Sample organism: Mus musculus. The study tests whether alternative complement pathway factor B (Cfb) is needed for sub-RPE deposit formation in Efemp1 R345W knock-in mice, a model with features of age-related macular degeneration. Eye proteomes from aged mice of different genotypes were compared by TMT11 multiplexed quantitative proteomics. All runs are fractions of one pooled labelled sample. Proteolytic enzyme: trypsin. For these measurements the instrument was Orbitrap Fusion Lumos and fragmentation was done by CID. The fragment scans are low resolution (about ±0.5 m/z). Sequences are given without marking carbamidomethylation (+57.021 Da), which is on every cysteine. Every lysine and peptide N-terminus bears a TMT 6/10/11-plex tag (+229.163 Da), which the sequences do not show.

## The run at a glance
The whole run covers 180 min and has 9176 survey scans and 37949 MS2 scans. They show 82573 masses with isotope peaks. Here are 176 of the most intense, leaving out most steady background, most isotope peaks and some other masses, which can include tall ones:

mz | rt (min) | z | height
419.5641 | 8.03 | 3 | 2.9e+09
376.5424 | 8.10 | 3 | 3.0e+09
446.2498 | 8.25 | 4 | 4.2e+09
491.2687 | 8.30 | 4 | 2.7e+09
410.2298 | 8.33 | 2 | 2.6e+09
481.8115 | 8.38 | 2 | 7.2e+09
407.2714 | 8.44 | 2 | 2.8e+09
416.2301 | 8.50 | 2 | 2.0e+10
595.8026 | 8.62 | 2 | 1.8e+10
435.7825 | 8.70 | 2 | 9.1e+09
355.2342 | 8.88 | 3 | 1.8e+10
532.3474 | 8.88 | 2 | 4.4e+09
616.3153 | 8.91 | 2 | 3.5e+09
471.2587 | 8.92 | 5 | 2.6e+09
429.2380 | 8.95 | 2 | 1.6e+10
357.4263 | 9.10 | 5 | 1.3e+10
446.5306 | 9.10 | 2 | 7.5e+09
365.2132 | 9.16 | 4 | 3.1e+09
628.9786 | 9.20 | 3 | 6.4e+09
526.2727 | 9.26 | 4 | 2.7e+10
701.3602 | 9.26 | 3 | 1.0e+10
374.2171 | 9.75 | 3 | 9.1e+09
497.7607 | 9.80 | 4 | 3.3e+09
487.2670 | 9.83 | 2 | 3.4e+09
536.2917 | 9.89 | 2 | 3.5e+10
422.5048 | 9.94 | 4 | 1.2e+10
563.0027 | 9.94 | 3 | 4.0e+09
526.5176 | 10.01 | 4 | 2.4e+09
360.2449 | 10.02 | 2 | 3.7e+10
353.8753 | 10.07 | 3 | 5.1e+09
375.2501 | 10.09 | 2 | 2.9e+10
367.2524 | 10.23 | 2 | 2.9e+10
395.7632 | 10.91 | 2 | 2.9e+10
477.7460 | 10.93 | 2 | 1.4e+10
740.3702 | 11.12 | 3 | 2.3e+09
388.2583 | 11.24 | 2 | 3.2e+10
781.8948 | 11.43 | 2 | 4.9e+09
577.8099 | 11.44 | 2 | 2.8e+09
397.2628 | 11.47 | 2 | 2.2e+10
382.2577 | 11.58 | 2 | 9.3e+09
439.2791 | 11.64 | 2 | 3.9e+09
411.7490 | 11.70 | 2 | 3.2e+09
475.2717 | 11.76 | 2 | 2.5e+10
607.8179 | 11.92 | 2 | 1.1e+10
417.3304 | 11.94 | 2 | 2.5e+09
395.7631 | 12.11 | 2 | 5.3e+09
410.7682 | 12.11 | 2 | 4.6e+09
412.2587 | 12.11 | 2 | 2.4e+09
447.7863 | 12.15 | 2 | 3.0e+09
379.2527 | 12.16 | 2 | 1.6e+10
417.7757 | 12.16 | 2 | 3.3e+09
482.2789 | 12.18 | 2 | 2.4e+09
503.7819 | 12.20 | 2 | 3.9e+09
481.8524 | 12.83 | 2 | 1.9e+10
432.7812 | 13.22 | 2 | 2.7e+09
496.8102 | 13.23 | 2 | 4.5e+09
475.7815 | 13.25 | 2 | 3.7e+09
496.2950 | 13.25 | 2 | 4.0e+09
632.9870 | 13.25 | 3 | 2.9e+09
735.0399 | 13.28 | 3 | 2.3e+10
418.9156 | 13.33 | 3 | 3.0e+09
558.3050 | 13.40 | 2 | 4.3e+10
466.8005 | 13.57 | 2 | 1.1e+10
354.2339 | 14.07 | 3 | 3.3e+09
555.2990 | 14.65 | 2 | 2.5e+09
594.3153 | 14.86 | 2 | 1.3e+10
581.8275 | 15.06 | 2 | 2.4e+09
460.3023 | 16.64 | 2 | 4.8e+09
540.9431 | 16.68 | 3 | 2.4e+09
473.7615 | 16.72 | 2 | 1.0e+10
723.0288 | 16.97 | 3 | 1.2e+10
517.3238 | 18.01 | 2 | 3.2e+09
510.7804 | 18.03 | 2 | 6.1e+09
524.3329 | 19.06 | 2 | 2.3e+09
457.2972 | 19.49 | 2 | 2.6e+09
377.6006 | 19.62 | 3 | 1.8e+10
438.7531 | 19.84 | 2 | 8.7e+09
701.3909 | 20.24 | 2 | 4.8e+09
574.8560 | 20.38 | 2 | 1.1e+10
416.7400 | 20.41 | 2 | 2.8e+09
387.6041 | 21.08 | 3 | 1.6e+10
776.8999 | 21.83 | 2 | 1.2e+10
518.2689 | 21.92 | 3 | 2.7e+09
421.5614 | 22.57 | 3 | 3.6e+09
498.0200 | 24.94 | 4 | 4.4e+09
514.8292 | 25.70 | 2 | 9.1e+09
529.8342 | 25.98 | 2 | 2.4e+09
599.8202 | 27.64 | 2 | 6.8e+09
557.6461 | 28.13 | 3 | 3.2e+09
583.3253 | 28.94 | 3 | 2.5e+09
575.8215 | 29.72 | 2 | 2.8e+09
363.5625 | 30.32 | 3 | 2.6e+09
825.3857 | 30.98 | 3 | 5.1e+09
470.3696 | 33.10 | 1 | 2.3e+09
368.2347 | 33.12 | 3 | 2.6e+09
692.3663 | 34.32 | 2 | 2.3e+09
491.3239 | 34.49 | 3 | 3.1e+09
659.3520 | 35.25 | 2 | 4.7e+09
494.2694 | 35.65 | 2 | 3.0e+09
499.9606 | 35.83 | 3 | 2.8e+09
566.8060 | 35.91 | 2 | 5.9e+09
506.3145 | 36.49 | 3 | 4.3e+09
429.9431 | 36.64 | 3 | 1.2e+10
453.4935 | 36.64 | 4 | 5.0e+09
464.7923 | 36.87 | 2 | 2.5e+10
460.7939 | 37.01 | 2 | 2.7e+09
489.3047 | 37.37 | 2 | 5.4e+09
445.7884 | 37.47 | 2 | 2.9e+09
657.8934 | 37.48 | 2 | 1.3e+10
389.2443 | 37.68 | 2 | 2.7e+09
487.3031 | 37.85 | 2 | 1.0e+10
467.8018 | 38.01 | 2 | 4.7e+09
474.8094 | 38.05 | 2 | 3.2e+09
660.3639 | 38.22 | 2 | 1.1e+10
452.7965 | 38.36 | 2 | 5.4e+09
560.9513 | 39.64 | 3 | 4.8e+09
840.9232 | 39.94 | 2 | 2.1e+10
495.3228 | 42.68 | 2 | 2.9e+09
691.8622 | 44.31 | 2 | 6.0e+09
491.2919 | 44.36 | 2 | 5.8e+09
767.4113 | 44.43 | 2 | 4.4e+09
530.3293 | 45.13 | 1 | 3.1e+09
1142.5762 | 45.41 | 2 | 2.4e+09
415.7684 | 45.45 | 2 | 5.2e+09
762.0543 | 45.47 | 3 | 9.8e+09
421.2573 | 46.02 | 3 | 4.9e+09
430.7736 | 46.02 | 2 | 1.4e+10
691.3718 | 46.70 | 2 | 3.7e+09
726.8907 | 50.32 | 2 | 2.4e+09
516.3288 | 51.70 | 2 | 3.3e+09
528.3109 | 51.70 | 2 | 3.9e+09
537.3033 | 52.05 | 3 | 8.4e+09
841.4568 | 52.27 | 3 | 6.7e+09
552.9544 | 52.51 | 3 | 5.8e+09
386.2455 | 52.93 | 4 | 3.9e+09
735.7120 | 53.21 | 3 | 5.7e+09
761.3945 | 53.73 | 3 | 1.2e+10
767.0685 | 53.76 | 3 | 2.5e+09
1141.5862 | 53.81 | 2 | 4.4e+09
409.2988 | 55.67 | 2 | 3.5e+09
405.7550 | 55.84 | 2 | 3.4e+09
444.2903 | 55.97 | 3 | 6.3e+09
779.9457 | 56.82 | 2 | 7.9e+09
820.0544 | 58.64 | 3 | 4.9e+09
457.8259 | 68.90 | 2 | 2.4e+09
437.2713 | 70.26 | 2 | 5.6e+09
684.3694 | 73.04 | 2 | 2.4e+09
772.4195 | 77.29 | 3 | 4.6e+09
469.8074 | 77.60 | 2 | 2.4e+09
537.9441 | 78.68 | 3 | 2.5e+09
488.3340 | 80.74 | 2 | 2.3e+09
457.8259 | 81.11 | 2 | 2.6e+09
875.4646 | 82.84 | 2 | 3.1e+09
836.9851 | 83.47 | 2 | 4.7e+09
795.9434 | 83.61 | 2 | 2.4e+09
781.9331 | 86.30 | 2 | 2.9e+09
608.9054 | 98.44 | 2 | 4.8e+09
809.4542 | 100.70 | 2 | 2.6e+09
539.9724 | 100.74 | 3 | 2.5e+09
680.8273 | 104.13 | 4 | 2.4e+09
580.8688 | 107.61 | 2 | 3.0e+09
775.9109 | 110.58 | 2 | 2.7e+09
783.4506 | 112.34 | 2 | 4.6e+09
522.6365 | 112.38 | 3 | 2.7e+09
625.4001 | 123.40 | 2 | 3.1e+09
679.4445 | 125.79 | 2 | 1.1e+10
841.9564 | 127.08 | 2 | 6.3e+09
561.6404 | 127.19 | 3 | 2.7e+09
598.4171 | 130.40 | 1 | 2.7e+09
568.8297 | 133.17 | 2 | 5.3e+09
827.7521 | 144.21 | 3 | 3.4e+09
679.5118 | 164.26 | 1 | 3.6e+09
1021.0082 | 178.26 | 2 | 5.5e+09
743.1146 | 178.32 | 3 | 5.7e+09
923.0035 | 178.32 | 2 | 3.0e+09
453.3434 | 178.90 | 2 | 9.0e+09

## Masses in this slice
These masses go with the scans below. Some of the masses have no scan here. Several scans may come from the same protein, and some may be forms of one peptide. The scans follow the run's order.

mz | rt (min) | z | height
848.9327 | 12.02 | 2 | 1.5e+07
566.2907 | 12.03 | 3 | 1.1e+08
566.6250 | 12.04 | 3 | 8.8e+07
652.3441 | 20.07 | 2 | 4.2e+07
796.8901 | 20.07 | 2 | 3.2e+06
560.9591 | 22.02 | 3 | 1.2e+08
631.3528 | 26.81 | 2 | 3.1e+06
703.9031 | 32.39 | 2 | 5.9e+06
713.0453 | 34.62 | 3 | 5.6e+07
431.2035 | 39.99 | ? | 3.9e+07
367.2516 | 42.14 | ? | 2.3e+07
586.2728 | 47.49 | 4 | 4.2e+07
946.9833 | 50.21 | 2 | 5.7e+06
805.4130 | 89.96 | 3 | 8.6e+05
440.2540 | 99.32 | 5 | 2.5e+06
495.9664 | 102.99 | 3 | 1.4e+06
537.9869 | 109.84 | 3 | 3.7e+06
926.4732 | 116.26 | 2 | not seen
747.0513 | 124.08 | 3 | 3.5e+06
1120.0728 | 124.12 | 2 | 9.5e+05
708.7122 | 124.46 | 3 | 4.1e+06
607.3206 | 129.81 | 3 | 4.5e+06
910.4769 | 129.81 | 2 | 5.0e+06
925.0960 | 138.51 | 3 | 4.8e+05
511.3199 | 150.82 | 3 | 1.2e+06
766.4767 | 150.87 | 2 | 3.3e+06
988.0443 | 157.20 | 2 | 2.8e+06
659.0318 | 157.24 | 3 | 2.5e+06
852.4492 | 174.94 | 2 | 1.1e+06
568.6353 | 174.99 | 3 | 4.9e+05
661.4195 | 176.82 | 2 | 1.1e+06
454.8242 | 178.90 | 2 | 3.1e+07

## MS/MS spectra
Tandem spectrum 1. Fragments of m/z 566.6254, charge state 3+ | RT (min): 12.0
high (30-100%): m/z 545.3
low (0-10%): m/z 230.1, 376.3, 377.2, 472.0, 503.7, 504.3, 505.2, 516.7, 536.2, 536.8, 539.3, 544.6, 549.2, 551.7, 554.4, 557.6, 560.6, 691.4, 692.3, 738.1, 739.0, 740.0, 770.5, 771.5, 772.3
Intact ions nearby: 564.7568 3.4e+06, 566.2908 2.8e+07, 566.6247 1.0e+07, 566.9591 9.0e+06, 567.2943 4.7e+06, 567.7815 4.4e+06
Best hit: RGEM[+15.9949]TGEEGEK picked at isotope +1, 0.25
Assignments: 376.3 y(1) | 545.3 y(3)-NH3 | 560.6 precursor-H2O(3+) | 377.2 y(1) M+1

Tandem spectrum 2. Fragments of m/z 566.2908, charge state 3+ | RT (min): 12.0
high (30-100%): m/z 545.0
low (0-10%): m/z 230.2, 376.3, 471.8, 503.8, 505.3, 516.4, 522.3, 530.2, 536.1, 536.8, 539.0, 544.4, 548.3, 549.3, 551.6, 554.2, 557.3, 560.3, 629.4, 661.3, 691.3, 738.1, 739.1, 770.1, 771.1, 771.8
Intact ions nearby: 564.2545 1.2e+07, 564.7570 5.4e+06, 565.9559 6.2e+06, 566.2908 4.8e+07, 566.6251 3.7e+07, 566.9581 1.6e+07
Best hit: RGEM[+15.9949]TGEEGEK, 0.90
Assignments: 376.3 y(1) | 691.3 y(4) | 503.8 b(7)(2+)

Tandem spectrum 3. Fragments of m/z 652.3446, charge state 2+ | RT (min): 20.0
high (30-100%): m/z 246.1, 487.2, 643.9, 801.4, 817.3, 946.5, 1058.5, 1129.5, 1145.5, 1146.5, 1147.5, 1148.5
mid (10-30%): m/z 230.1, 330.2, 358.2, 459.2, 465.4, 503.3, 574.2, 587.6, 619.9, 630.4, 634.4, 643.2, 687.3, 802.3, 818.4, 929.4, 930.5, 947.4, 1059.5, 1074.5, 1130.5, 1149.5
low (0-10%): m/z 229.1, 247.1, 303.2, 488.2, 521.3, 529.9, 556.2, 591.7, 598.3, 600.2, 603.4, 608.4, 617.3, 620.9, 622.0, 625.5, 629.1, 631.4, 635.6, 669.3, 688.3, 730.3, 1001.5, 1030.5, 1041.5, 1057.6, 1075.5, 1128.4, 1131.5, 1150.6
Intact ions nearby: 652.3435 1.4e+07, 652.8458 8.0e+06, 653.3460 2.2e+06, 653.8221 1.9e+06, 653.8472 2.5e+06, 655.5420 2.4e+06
Best hit: QESLNQEAR, 0.99
Assignments: 246.1 y(2) | 503.3 y(4) | 617.3 y(5) | 730.3 y(6) | 817.3 y(7) | 946.5 y(8) | 358.2 b(1) | 487.2 b(2) | 574.2 b(3) | 687.3 b(4) | 801.4 b(5) | 929.4 b(6) | 1058.5 b(7) | 1129.5 b(8) | 229.1 y(2)-NH3 | 600.2 y(5)-NH3 | 556.2 b(3)-H2O | 669.3 b(4)-H2O | 1041.5 b(7)-NH3 | 330.2 a(1) | 459.2 a(2) | 1030.5 a(7) | 643.2 precursor-H2O(2+) | 488.2 b(2) M+1 | 688.3 b(4) M+1 | 802.3 b(5) M+1 | 818.4 y(7) M+1 | 930.5 b(6) M+1 | 947.4 y(8) M+1 | 1059.5 b(7) M+1 | 1130.5 b(8) M+1

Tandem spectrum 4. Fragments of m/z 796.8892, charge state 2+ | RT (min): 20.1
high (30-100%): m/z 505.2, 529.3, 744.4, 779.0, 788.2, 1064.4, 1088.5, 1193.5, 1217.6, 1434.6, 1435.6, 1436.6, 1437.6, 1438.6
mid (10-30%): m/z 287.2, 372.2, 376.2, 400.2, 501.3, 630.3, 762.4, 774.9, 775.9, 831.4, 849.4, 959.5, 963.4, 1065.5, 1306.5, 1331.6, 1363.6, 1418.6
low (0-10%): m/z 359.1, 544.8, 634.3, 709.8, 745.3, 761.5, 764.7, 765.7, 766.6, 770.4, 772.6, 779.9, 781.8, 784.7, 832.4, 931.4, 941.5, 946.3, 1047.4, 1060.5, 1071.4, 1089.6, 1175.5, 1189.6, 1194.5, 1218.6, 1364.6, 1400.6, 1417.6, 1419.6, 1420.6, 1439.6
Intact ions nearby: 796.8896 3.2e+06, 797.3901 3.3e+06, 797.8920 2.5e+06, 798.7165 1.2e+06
Best hit: GLETNSQEENSR, 0.99
Assignments: 376.2 y(3) | 505.2 y(4) | 634.3 y(5) | 762.4 y(6) | 849.4 y(7) | 963.4 y(8) | 1064.4 y(9) | 1193.5 y(10) | 1306.5 y(11) | 287.2 b(1) | 400.2 b(2) | 529.3 b(3) | 630.3 b(4) | 744.4 b(5) | 831.4 b(6) | 959.5 b(7) | 1088.5 b(8) | 1217.6 b(9) | 1331.6 b(10) | 1418.6 b(11) | 359.1 y(3)-NH3 | 946.3 y(8)-NH3 | 1047.4 y(9)-NH3 | 1175.5 y(10)-H2O | 941.5 b(7)-H2O | 1071.4 b(8)-NH3 | 1400.6 b(11)-H2O | 372.2 a(2) | 501.3 a(3) | 931.4 a(7) | 1060.5 a(8) | 1189.6 a(9) | 788.2 precursor-H2O(2+) | 745.3 b(5) M+1 | 1065.5 y(9) M+1 | 1089.6 b(8) M+1 | 1194.5 y(10) M+1 | 1218.6 b(9) M+1 | 1419.6 b(11) M+1

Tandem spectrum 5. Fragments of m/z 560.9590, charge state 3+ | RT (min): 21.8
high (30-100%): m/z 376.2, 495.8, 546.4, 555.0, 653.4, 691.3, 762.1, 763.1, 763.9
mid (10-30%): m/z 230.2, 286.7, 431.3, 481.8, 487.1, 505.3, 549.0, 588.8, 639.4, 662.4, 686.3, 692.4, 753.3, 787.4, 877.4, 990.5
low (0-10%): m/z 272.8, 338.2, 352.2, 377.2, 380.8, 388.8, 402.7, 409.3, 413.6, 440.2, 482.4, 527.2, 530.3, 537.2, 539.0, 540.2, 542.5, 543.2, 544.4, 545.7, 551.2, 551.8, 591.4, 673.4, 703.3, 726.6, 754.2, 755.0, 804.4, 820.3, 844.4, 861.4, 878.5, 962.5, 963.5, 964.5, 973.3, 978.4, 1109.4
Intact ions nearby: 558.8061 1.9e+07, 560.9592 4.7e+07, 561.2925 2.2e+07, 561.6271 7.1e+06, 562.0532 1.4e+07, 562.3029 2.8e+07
Against scan 2, the neutral mass is about 16.00 Da lighter. Shared peaks include scan 2's y(1) and y(4). Moved by the same mass, divided by the ion's charge: scan 2's b(7)(2+) to 495.8.
Best hit: RGEMTGEEGEK, 0.99
Assignments: 376.2 y(1) | 505.3 y(2) | 691.3 y(4) | 820.3 y(5) | 877.4 y(6) | 978.4 y(7) | 1109.4 y(8) | 286.7 b(3)(2+) | 703.3 b(4) | 352.2 b(4)(2+) | 804.4 b(5) | 402.7 b(5)(2+) | 861.4 b(6) | 431.3 b(6)(2+) | 990.5 b(7) | 495.8 b(7)(2+) | 588.8 b(9)(2+) | 653.4 b(10)(2+) | 673.4 y(4)-H2O | 546.4 y(8)-H2O(2+) | 639.4 y(10)-H2O(2+) | 686.3 b(4)-NH3 | 787.4 b(5)-NH3 | 844.4 b(6)-NH3 | 544.4 a(3) or y(3)-H2O | 377.2 y(1) M+1 | 692.4 y(4) M+1 | 878.5 y(6) M+1

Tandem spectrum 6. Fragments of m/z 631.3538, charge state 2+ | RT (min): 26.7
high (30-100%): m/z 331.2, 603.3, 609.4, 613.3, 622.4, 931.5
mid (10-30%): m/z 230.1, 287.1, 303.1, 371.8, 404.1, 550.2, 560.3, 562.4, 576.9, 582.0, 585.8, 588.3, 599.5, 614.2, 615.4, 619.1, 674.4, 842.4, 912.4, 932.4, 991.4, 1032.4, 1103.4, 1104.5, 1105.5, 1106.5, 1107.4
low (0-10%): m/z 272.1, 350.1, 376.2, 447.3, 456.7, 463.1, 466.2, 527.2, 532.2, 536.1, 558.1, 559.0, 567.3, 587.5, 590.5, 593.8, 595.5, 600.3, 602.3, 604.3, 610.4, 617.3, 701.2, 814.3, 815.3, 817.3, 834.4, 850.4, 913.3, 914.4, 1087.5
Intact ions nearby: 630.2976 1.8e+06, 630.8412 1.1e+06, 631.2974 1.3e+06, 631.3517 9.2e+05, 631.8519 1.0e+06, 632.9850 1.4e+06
Best hit: TPCPNSK, 0.99
Assignments: 376.2 y(1) | 463.1 y(2) | 674.4 y(4) | 834.4 y(5) | 931.5 y(6) | 466.2 y(6)(2+) | 331.2 b(1) | 588.3 b(3) | 817.3 y(5)-NH3 | 303.1 a(1) | 560.3 a(3) | 622.4 precursor-H2O(2+) | 932.4 y(6) M+1

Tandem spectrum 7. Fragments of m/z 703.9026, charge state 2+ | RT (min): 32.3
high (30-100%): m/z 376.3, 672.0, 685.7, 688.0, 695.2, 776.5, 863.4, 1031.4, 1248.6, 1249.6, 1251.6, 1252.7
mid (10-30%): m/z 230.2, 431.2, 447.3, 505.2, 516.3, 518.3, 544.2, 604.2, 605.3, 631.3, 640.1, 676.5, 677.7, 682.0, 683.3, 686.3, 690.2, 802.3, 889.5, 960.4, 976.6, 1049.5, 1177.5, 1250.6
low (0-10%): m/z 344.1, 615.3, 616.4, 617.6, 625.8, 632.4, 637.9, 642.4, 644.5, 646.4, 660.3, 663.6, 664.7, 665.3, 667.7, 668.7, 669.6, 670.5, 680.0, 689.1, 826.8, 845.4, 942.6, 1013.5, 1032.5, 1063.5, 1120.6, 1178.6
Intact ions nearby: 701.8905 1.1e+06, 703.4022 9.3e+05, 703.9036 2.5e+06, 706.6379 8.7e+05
Best hit: GGSLSGNSAAK, 0.99
Assignments: 376.3 y(1) | 447.3 y(2) | 518.3 y(3) | 605.3 y(4) | 776.5 y(6) | 863.4 y(7) | 976.6 y(8) | 1063.5 y(9) | 1120.6 y(10) | 344.1 b(2) | 431.2 b(3) | 544.2 b(4) | 631.3 b(5) | 802.3 b(7) | 889.5 b(8) | 960.4 b(9) | 1031.4 b(10) | 845.4 y(7)-H2O | 1013.5 b(10)-H2O | 516.3 a(4) | 660.3 a(6) | 695.2 precursor-H2O(2+) | 632.4 b(5) M+1 | 1032.5 b(10) M+1

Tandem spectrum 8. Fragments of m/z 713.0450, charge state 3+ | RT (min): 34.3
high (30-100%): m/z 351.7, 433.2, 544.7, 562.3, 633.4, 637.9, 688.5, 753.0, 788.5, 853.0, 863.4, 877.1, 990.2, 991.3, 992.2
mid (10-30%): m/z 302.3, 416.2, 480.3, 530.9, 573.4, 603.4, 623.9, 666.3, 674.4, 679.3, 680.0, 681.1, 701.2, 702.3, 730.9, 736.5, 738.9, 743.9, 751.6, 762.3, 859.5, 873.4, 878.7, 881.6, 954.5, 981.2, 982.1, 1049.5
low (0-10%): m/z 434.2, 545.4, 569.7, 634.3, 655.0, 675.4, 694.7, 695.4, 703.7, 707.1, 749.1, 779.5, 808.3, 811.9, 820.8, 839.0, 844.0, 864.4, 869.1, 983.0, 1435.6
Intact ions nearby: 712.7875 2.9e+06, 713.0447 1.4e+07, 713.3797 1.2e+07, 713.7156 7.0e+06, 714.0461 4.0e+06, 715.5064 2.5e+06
Best hit: KDEQEGETEAEGK, 0.99
Assignments: 433.2 y(2) | 562.3 y(3) | 633.4 y(4) | 762.3 y(5) | 863.4 y(6) | 1049.5 y(8) | 1435.6 y(11) | 351.7 b(2)(2+) | 480.3 b(4)(2+) | 544.7 b(5)(2+) | 573.4 b(6)(2+) | 637.9 b(7)(2+) | 688.5 b(8)(2+) | 753.0 b(9)(2+) | 788.5 b(10)(2+) | 853.0 b(11)(2+) | 881.6 b(12)(2+) | 679.3 b(8)-H2O(2+) | 743.9 b(9)-H2O(2+) | 779.5 b(10)-H2O(2+) | 844.0 b(11)-H2O(2+) | 674.4 a(2) | 416.2 y(2)-NH3 or b(3)(2+) | 707.1 precursor-H2O(3+) | 434.2 y(2) M+1 | 634.3 y(4) M+1 | 864.4 y(6) M+1

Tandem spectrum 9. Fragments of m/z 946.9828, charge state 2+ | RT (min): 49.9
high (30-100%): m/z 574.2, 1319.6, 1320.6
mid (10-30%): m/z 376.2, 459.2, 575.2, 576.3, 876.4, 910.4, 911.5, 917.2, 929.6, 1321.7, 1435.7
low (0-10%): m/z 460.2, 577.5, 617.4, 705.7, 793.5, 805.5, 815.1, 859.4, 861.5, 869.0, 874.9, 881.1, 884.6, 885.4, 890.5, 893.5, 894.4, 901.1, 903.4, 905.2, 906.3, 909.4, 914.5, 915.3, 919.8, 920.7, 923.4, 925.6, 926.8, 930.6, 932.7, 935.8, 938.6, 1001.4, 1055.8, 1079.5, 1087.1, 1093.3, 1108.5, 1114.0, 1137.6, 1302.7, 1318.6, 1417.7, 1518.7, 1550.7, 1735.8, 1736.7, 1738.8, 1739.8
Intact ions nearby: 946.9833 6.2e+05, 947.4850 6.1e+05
Best hit: NDDGPSGQTSESLK, 0.98
Assignments: 376.2 y(1) | 893.5 y(6) | 1319.6 y(11) | 459.2 b(2) | 574.2 b(3) | 876.4 y(6)-NH3 | 1302.7 y(11)-NH3 | 1417.7 y(12)-NH3 | 575.2 b(3) M+1

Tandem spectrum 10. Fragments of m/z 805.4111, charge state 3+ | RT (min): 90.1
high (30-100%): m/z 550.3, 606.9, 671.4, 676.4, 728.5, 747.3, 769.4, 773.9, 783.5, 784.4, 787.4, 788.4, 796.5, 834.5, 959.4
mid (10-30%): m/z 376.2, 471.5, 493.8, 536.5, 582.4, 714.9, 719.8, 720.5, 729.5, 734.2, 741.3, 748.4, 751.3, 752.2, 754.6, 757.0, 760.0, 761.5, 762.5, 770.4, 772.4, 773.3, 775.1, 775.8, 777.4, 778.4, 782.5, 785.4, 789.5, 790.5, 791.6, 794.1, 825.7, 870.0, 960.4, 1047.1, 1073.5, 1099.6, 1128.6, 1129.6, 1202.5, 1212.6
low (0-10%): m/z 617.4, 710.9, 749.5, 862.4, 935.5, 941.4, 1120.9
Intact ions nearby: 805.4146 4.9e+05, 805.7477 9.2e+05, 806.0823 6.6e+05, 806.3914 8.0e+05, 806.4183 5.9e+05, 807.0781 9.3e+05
Best hit: QRQENTIIENPDAPQEFR, 0.99
Assignments: 676.4 y(5) | 747.3 y(6) | 862.4 y(7) | 959.4 y(8) | 1073.5 y(9) | 1202.5 y(10) | 714.9 y(12)(2+) | 493.8 b(6)(2+) | 1099.6 b(7) | 550.3 b(7)(2+) | 1212.6 b(8) | 606.9 b(8)(2+) | 671.4 b(9)(2+) | 728.5 b(10)(2+) | 834.5 b(12)(2+) | 870.0 b(13)(2+) | 1047.1 b(16)(2+) | 1120.9 b(17)(2+) | 941.4 y(8)-H2O | 748.4 y(6) M+1 | 960.4 y(8) M+1

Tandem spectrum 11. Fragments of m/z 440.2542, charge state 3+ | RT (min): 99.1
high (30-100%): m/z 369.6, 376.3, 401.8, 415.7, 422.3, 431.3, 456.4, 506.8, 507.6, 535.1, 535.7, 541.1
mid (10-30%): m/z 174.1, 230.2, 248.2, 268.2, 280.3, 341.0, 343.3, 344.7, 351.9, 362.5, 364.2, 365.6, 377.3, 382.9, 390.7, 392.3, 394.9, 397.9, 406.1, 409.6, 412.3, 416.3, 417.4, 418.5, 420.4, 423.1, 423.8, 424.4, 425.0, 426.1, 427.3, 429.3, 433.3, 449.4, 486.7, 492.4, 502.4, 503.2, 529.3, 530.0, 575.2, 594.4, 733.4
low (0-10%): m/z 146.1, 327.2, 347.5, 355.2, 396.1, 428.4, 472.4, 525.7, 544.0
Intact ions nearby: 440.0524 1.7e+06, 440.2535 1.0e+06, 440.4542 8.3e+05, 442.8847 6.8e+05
Best hit: no confident match

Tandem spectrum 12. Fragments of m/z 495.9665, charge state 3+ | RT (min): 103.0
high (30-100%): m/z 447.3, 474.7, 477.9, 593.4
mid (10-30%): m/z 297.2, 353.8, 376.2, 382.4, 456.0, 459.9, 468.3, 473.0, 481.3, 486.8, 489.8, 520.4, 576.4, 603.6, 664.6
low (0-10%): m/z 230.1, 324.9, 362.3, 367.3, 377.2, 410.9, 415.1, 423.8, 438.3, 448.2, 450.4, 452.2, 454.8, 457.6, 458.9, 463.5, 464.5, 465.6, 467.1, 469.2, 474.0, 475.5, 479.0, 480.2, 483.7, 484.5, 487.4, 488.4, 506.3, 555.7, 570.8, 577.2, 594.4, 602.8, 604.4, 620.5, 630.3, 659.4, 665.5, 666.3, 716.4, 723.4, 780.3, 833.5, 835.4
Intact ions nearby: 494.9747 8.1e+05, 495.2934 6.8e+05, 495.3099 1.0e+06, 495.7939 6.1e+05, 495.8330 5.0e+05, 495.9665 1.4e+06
Best hit: ILHLGM[+15.9949]EAK, 0.99
Assignments: 376.2 y(1) | 447.3 y(2) | 576.4 y(3) | 723.4 y(4) | 362.3 y(4)(2+) | 780.3 y(5) | 593.4 b(3) | 297.2 b(3)(2+) | 353.8 b(4)(2+) | 382.4 b(5)(2+) | 456.0 b(6)(2+) | 520.4 b(7)(2+) | 555.7 b(8)(2+) | 377.2 y(1) M+1 | 448.2 y(2) M+1 | 577.2 y(3) M+1 | 594.4 b(3) M+1

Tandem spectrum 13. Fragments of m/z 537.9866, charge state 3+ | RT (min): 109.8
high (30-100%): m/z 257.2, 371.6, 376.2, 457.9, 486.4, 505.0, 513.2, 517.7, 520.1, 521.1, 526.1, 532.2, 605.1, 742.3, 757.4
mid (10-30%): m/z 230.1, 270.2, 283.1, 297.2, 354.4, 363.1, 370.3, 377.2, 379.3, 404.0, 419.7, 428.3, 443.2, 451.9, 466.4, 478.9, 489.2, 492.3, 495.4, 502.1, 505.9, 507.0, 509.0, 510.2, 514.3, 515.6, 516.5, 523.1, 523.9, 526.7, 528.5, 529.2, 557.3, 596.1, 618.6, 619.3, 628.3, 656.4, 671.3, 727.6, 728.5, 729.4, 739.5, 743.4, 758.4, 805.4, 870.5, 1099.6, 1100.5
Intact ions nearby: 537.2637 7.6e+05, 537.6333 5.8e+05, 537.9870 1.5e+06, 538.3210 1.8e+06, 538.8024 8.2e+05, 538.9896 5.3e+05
Best hit: DIVVTINDHK, 0.99
Assignments: 376.2 y(1) | 513.2 y(2) | 257.2 y(2)(2+) | 628.3 y(3) | 742.3 y(4) | 371.6 y(4)(2+) | 428.3 y(5)(2+) | 478.9 y(6)(2+) | 528.5 y(7)(2+) | 557.3 b(3) | 656.4 b(4) | 757.4 b(5) | 379.3 b(5)(2+) | 870.5 b(6) | 1099.6 b(8) | 619.3 b(9)(2+) | 370.3 b(5)-H2O(2+) | 532.2 precursor-H2O(3+) | 377.2 y(1) M+1 | 514.3 y(2) M+1 | 743.4 y(4) M+1 | 758.4 b(5) M+1 | 1100.5 b(8) M+1

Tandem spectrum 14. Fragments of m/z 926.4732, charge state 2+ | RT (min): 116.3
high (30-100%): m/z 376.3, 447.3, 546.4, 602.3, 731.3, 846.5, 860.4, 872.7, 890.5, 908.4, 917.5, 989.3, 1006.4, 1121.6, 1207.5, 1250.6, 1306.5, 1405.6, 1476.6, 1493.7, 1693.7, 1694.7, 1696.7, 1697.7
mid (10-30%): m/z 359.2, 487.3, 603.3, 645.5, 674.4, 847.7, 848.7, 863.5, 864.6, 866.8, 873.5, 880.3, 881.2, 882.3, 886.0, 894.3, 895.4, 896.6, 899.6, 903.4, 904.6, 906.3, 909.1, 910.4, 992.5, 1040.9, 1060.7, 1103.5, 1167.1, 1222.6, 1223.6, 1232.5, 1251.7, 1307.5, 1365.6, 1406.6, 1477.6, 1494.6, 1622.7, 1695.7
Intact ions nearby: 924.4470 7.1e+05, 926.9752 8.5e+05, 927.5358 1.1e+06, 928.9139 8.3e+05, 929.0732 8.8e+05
Best hit: EGADEEEW[+31.9898]VVAK, 0.90
Assignments: 376.3 y(1) | 447.3 y(2) | 546.4 y(3) | 645.5 y(4) | 863.5 y(5) | 992.5 y(6) | 1121.6 y(7) | 1250.6 y(8) | 1365.6 y(9) | 1493.7 y(11) | 359.2 b(1) | 487.3 b(3) | 602.3 b(4) | 731.3 b(5) | 860.4 b(6) | 989.3 b(7) | 1207.5 b(8) | 1306.5 b(9) | 1405.6 b(10) | 1476.6 b(11) | 1103.5 y(7)-H2O | 1232.5 y(8)-H2O | 674.4 y(9)-H2O(2+) | 917.5 precursor-H2O(2+) | 603.3 b(4) M+1 | 864.6 y(5) M+1 | 1251.7 y(8) M+1 | 1307.5 b(9) M+1 | 1406.6 b(10) M+1 | 1477.6 b(11) M+1 | 1494.6 y(11) M+1

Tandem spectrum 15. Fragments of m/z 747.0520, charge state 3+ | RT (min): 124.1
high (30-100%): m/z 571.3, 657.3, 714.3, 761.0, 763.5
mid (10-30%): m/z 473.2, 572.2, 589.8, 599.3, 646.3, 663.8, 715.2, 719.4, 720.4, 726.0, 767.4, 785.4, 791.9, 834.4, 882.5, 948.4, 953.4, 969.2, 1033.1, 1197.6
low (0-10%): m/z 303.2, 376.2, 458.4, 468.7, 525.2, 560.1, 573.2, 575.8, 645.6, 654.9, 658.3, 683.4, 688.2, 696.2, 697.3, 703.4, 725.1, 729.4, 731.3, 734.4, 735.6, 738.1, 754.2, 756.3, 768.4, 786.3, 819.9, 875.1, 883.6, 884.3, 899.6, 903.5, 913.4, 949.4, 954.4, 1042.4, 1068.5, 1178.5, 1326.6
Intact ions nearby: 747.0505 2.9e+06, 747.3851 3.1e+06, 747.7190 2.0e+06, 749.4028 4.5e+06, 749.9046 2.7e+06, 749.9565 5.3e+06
Best hit: EVLPVDADEEQAGPSGLQR, 0.99
Assignments: 303.2 y(2) | 473.2 y(4) | 657.3 y(6) | 714.3 y(7) | 785.4 y(8) | 913.4 y(9) | 1042.4 y(10) | 458.4 b(2) | 571.3 b(3) | 767.4 b(5) | 882.5 b(6) | 953.4 b(7) | 1068.5 b(8) | 1197.6 b(9) | 599.3 b(9)(2+) | 1326.6 b(10) | 663.8 b(10)(2+) | 763.5 b(12)(2+) | 791.9 b(13)(2+) | 884.3 b(15)(2+) | 969.2 b(17)(2+) | 1033.1 b(18)(2+) | 696.2 y(7)-H2O | 654.9 b(10)-H2O(2+) | 875.1 b(15)-H2O(2+) | 903.5 b(16)-H2O(2+) | 658.3 y(6) M+1 | 715.2 y(7) M+1 | 883.6 b(6) M+1 | 954.4 b(7) M+1

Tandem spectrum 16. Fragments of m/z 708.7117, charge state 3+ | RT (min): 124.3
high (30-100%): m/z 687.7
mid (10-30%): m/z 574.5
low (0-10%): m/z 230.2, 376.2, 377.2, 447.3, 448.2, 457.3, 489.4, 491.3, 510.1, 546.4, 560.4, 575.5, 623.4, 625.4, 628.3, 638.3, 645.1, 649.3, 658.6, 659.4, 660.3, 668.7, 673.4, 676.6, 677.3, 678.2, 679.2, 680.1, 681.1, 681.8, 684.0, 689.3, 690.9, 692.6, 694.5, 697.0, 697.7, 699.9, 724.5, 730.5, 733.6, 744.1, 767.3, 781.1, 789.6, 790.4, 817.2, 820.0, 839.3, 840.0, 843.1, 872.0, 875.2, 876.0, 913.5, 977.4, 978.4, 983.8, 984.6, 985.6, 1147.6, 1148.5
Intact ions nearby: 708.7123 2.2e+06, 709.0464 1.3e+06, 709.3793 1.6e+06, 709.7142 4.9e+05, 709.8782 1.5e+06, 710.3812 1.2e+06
Best hit: CRVPIYEPLEM[+15.9949]DK, 0.99
Assignments: 376.2 y(1) | 638.3 y(3) | 767.3 y(4) | 977.4 y(6) | 489.4 y(6)(2+) | 546.4 b(2) | 1147.6 b(7) | 574.5 b(7)(2+) | 679.2 b(9)(2+) | 744.1 b(10)(2+) | 875.2 b(12)(2+) | 377.2 y(1) M+1 | 978.4 y(6) M+1

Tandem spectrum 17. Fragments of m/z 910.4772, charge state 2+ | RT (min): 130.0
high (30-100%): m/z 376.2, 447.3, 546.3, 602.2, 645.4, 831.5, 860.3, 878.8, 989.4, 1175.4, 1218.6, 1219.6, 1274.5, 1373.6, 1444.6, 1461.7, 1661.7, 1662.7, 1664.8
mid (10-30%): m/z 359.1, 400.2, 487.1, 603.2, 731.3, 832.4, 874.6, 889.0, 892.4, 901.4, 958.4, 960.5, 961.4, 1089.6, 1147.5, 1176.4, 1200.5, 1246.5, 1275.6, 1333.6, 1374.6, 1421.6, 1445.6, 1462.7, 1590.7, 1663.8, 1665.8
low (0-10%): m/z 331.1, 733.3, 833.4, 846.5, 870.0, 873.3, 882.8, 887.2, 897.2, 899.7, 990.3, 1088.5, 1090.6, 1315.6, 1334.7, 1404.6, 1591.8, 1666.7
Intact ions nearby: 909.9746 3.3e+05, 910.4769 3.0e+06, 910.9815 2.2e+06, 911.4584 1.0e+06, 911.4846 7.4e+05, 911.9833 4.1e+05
Compared with scan 14, this peptide measures about 31.99 Da lighter. Recurring here: that scan's b(4), b(5), b(6), b(7), y(1), y(2), y(3) and y(4). Moved by the same mass: scan 14's b(8) to 1175.4, b(9) to 1274.5, b(10) to 1373.6, b(11) to 1444.6, y(5) to 831.5.
Best hit: EGADEEEWVVAK, 0.99
Assignments: 376.2 y(1) | 447.3 y(2) | 546.3 y(3) | 645.4 y(4) | 831.5 y(5) | 960.5 y(6) | 1089.6 y(7) | 1218.6 y(8) | 1333.6 y(9) | 1404.6 y(10) | 1461.7 y(11) | 359.1 b(1) | 487.1 b(3) | 602.2 b(4) | 731.3 b(5) | 860.3 b(6) | 989.4 b(7) | 1175.4 b(8) | 1274.5 b(9) | 1373.6 b(10) | 1444.6 b(11) | 1200.5 y(8)-H2O | 1315.6 y(9)-H2O | 331.1 a(1) | 1147.5 a(8) | 1246.5 a(9) | 901.4 precursor-H2O(2+) | 603.2 b(4) M+1 | 832.4 y(5) M+1 | 961.4 y(6) M+1 | 990.3 b(7) M+1 | 1090.6 y(7) M+1 | 1176.4 b(8) M+1 | 1219.6 y(8) M+1 | 1275.6 b(9) M+1 | 1334.7 y(9) M+1 | 1374.6 b(10) M+1 | 1445.6 b(11) M+1 | 1462.7 y(11) M+1

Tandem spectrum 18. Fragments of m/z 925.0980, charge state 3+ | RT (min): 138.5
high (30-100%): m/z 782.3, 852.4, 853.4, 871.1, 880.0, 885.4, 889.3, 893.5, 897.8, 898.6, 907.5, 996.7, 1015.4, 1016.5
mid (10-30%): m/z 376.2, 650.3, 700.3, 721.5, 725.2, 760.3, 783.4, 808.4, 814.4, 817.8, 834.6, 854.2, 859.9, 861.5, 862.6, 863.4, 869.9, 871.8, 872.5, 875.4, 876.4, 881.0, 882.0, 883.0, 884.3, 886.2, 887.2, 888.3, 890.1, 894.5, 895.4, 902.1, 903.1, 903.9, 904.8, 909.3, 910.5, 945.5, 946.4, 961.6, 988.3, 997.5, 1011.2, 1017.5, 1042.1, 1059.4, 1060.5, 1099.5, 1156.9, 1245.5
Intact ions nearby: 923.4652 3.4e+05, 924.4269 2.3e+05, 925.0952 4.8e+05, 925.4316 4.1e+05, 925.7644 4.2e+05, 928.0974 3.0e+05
Best hit: FQM[+15.9949]SLYPDATEGENYGDM[+15.9949]SK, 0.90
Assignments: 376.2 y(1) | 725.2 y(4) | 782.3 y(5) | 945.5 y(6) | 1059.4 y(7) | 1245.5 y(9) | 880.0 y(14)(2+) | 961.6 y(15)(2+) | 852.4 b(5) | 1015.4 b(6) | 700.3 b(10)(2+) | 996.7 b(15)(2+) | 783.4 y(5) M+1 | 946.4 y(6) M+1 | 1016.5 b(6) M+1 | 1060.5 y(7) M+1

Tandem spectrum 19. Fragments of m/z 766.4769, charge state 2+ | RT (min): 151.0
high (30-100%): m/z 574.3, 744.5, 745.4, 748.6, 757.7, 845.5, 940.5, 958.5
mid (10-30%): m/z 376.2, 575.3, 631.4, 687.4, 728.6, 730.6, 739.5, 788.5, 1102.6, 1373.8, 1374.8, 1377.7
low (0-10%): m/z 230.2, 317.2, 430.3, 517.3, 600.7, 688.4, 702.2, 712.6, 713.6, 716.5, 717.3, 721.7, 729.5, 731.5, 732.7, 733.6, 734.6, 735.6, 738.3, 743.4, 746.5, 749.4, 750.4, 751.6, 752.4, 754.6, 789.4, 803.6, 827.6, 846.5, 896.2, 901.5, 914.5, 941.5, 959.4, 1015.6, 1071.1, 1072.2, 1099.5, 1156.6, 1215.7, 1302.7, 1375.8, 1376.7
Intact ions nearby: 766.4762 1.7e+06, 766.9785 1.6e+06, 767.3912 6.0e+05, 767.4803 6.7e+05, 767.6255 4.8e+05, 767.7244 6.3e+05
Best hit: SLSNLTLPTK, 0.99
Assignments: 376.2 y(1) | 574.3 y(3) | 687.4 y(4) | 788.5 y(5) | 901.5 y(6) | 1015.6 y(7) | 1102.6 y(8) | 1215.7 y(9) | 317.2 b(1) | 430.3 b(2) | 517.3 b(3) | 631.4 b(4) | 744.5 b(5) | 845.5 b(6) | 958.5 b(7) | 1156.6 b(9) | 827.6 b(6)-H2O | 940.5 b(7)-H2O | 757.7 precursor-H2O(2+) | 575.3 y(3) M+1 | 688.4 y(4) M+1 | 789.4 y(5) M+1 | 846.5 b(6) M+1 | 959.4 b(7) M+1

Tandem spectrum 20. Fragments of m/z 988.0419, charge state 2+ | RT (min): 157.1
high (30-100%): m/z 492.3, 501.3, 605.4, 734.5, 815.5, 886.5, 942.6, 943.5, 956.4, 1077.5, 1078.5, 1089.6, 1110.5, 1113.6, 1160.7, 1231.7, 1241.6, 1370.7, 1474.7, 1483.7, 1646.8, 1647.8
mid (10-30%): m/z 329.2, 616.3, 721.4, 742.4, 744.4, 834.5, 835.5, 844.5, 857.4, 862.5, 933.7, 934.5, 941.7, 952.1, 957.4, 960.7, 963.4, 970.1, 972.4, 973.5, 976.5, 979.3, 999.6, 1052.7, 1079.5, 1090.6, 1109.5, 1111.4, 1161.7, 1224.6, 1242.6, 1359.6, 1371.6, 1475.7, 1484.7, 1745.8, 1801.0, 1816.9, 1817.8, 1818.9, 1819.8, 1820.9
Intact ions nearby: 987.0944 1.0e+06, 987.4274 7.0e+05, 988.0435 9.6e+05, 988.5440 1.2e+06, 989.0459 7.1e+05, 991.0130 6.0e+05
Best hit: VYLEQNLAAQDNVLR, 0.99
Assignments: 501.3 y(4) | 616.3 y(5) | 744.4 y(6) | 815.5 y(7) | 886.5 y(8) | 999.6 y(9) | 1113.6 y(10) | 1241.6 y(11) | 1370.7 y(12) | 1483.7 y(13) | 742.4 y(13)(2+) | 1646.8 y(14) | 329.2 b(1) | 492.3 b(2) | 605.4 b(3) | 734.5 b(4) | 862.5 b(5) | 976.5 b(6) | 1089.6 b(7) | 1160.7 b(8) | 1231.7 b(9) | 1359.6 b(10) | 1474.7 b(11) | 1801.0 b(14) | 1224.6 y(11)-NH3 | 844.5 b(5)-H2O | 834.5 a(5) | 979.3 precursor-H2O(2+) | 1090.6 b(7) M+1 | 1161.7 b(8) M+1 | 1242.6 y(11) M+1 | 1371.6 y(12) M+1 | 1475.7 b(11) M+1 | 1484.7 y(13) M+1 | 1647.8 y(14) M+1

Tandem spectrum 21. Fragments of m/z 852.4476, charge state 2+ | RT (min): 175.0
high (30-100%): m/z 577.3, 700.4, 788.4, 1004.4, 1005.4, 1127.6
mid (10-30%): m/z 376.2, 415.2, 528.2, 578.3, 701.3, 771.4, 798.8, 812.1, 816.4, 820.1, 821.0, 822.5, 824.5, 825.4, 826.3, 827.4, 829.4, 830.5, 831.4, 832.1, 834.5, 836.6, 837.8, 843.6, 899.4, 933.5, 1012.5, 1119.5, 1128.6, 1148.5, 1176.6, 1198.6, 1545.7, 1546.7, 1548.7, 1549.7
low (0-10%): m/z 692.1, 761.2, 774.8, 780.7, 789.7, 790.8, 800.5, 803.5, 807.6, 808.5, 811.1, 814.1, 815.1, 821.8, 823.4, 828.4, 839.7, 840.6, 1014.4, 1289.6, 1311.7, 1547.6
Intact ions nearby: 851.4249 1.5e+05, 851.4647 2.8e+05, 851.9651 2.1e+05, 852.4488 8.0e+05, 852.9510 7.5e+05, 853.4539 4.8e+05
Best hit: GQLGDAGALDAIW[+31.9898]R, 0.90
Assignments: 577.3 y(4) | 933.5 y(8) | 1004.4 y(9) | 1119.5 y(10) | 1176.6 y(11) | 1289.6 y(12) | 415.2 b(2) | 528.2 b(3) | 700.4 b(5) | 771.4 b(6) | 899.4 b(8) | 1012.5 b(9) | 1127.6 b(10) | 1198.6 b(11) | 1311.7 b(12) | 376.2 y(2)-NH3 | 788.4 y(6)-NH3 | 843.6 precursor-H2O(2+) | 578.3 y(4) M+1 | 701.3 b(5) M+1 | 1005.4 y(9) M+1 | 1128.6 b(10) M+1

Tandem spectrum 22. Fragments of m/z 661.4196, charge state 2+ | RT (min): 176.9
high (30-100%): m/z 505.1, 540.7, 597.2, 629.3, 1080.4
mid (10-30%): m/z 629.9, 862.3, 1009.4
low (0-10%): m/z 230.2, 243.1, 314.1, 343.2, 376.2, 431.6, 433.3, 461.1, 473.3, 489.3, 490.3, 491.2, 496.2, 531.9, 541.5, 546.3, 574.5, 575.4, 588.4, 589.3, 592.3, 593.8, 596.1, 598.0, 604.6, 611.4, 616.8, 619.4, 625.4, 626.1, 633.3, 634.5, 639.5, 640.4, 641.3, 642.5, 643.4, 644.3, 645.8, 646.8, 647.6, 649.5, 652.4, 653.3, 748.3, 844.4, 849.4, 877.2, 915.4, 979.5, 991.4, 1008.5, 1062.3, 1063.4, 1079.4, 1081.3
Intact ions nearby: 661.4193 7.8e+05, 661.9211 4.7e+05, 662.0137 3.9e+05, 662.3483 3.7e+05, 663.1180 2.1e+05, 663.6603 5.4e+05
Best hit: IFVM[+15.9949]IPK, 0.70
Assignments: 376.2 y(1) | 473.3 y(2) | 979.5 y(6) | 849.4 b(5) | 652.4 precursor-H2O(2+)

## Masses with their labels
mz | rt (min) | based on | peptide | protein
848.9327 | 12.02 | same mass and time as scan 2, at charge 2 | RGEM[+15.9949]TGEEGEK | Slc24a1
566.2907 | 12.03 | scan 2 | RGEM[+15.9949]TGEEGEK | Slc24a1
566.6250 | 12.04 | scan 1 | RGEM[+15.9949]TGEEGEK picked at isotope +1 (only a guess) | Slc24a1, if the peptide is right
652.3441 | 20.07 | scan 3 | QESLNQEAR | Slc24a1
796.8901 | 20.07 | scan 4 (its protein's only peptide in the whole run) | GLETNSQEENSR | Frmpd1 (rests on one peptide)
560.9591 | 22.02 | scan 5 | RGEMTGEEGEK | Slc24a1
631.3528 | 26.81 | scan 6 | TPCPNSK | Btaf1
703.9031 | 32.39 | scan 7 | GGSLSGNSAAK | Arfgef3
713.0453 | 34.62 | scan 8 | KDEQEGETEAEGK | Slc24a1
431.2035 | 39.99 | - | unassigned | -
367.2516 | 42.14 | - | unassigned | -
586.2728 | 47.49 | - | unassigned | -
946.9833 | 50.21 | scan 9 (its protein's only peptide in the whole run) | NDDGPSGQTSESLK | Sltm (rests on one peptide)
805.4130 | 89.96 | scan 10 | QRQENTIIENPDAPQEFR | Arfgef3
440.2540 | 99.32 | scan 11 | unassigned | -
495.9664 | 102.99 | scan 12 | ILHLGM[+15.9949]EAK | Vps13c
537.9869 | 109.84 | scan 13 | DIVVTINDHK | Ptprc
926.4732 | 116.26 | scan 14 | EGADEEEW[+31.9898]VVAK | Ehd4
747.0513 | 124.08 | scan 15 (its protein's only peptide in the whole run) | EVLPVDADEEQAGPSGLQR | Fbxo38 (rests on one peptide)
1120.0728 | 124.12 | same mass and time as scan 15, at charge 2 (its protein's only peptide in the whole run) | EVLPVDADEEQAGPSGLQR | Fbxo38 (rests on one peptide)
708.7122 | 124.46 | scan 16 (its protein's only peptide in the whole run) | CRVPIYEPLEM[+15.9949]DK | Nt5e (rests on one peptide)
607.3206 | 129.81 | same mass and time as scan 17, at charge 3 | EGADEEEWVVAK | Ehd4
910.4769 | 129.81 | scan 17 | EGADEEEWVVAK | Ehd4
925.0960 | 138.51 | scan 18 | FQM[+15.9949]SLYPDATEGENYGDM[+15.9949]SK | Vps13c
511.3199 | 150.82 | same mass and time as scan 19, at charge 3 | SLSNLTLPTK | Madd
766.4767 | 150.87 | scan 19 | SLSNLTLPTK | Madd
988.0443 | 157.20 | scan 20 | VYLEQNLAAQDNVLR | Ptpn23
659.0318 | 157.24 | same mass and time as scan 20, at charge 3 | VYLEQNLAAQDNVLR | Ptpn23
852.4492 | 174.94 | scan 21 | GQLGDAGALDAIW[+31.9898]R | Ptpn23
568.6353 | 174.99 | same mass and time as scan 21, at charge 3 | GQLGDAGALDAIW[+31.9898]R | Ptpn23
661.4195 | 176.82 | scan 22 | IFVM[+15.9949]IPK (uncertain) | Rbm45, if the peptide is right
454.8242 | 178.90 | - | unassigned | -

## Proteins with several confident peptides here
- Scans 2, 3, 5 and 8: 3 peptides of Sodium/potassium/calcium exchanger 1 (Slc24a1, Q91WD8). These scans cover residues 659-667, 719-729 and 787-799 of its 1130 residues. Scan 1 may belong here too.
- Scans 7 and 10: 2 peptides of Brefeldin A-inhibited guanine nucleotide-exchange protein 3 (Arfgef3, Q3UGY8). These scans cover residues 176-193 and 1097-1107 of its 2170 residues.
- Scans 12 and 18: 2 peptides of Intermembrane lipid transfer protein VPS13C (Vps13c, Q8BX70). These scans cover residues 1452-1460 and 1669-1688 of its 3748 residues.
- Scans 20 and 21: 2 peptides of Tyrosine-protein phosphatase non-receptor type 23 (Ptpn23, Q6PB44). These scans cover residues 616-630 and 1239-1252 of its 1692 residues.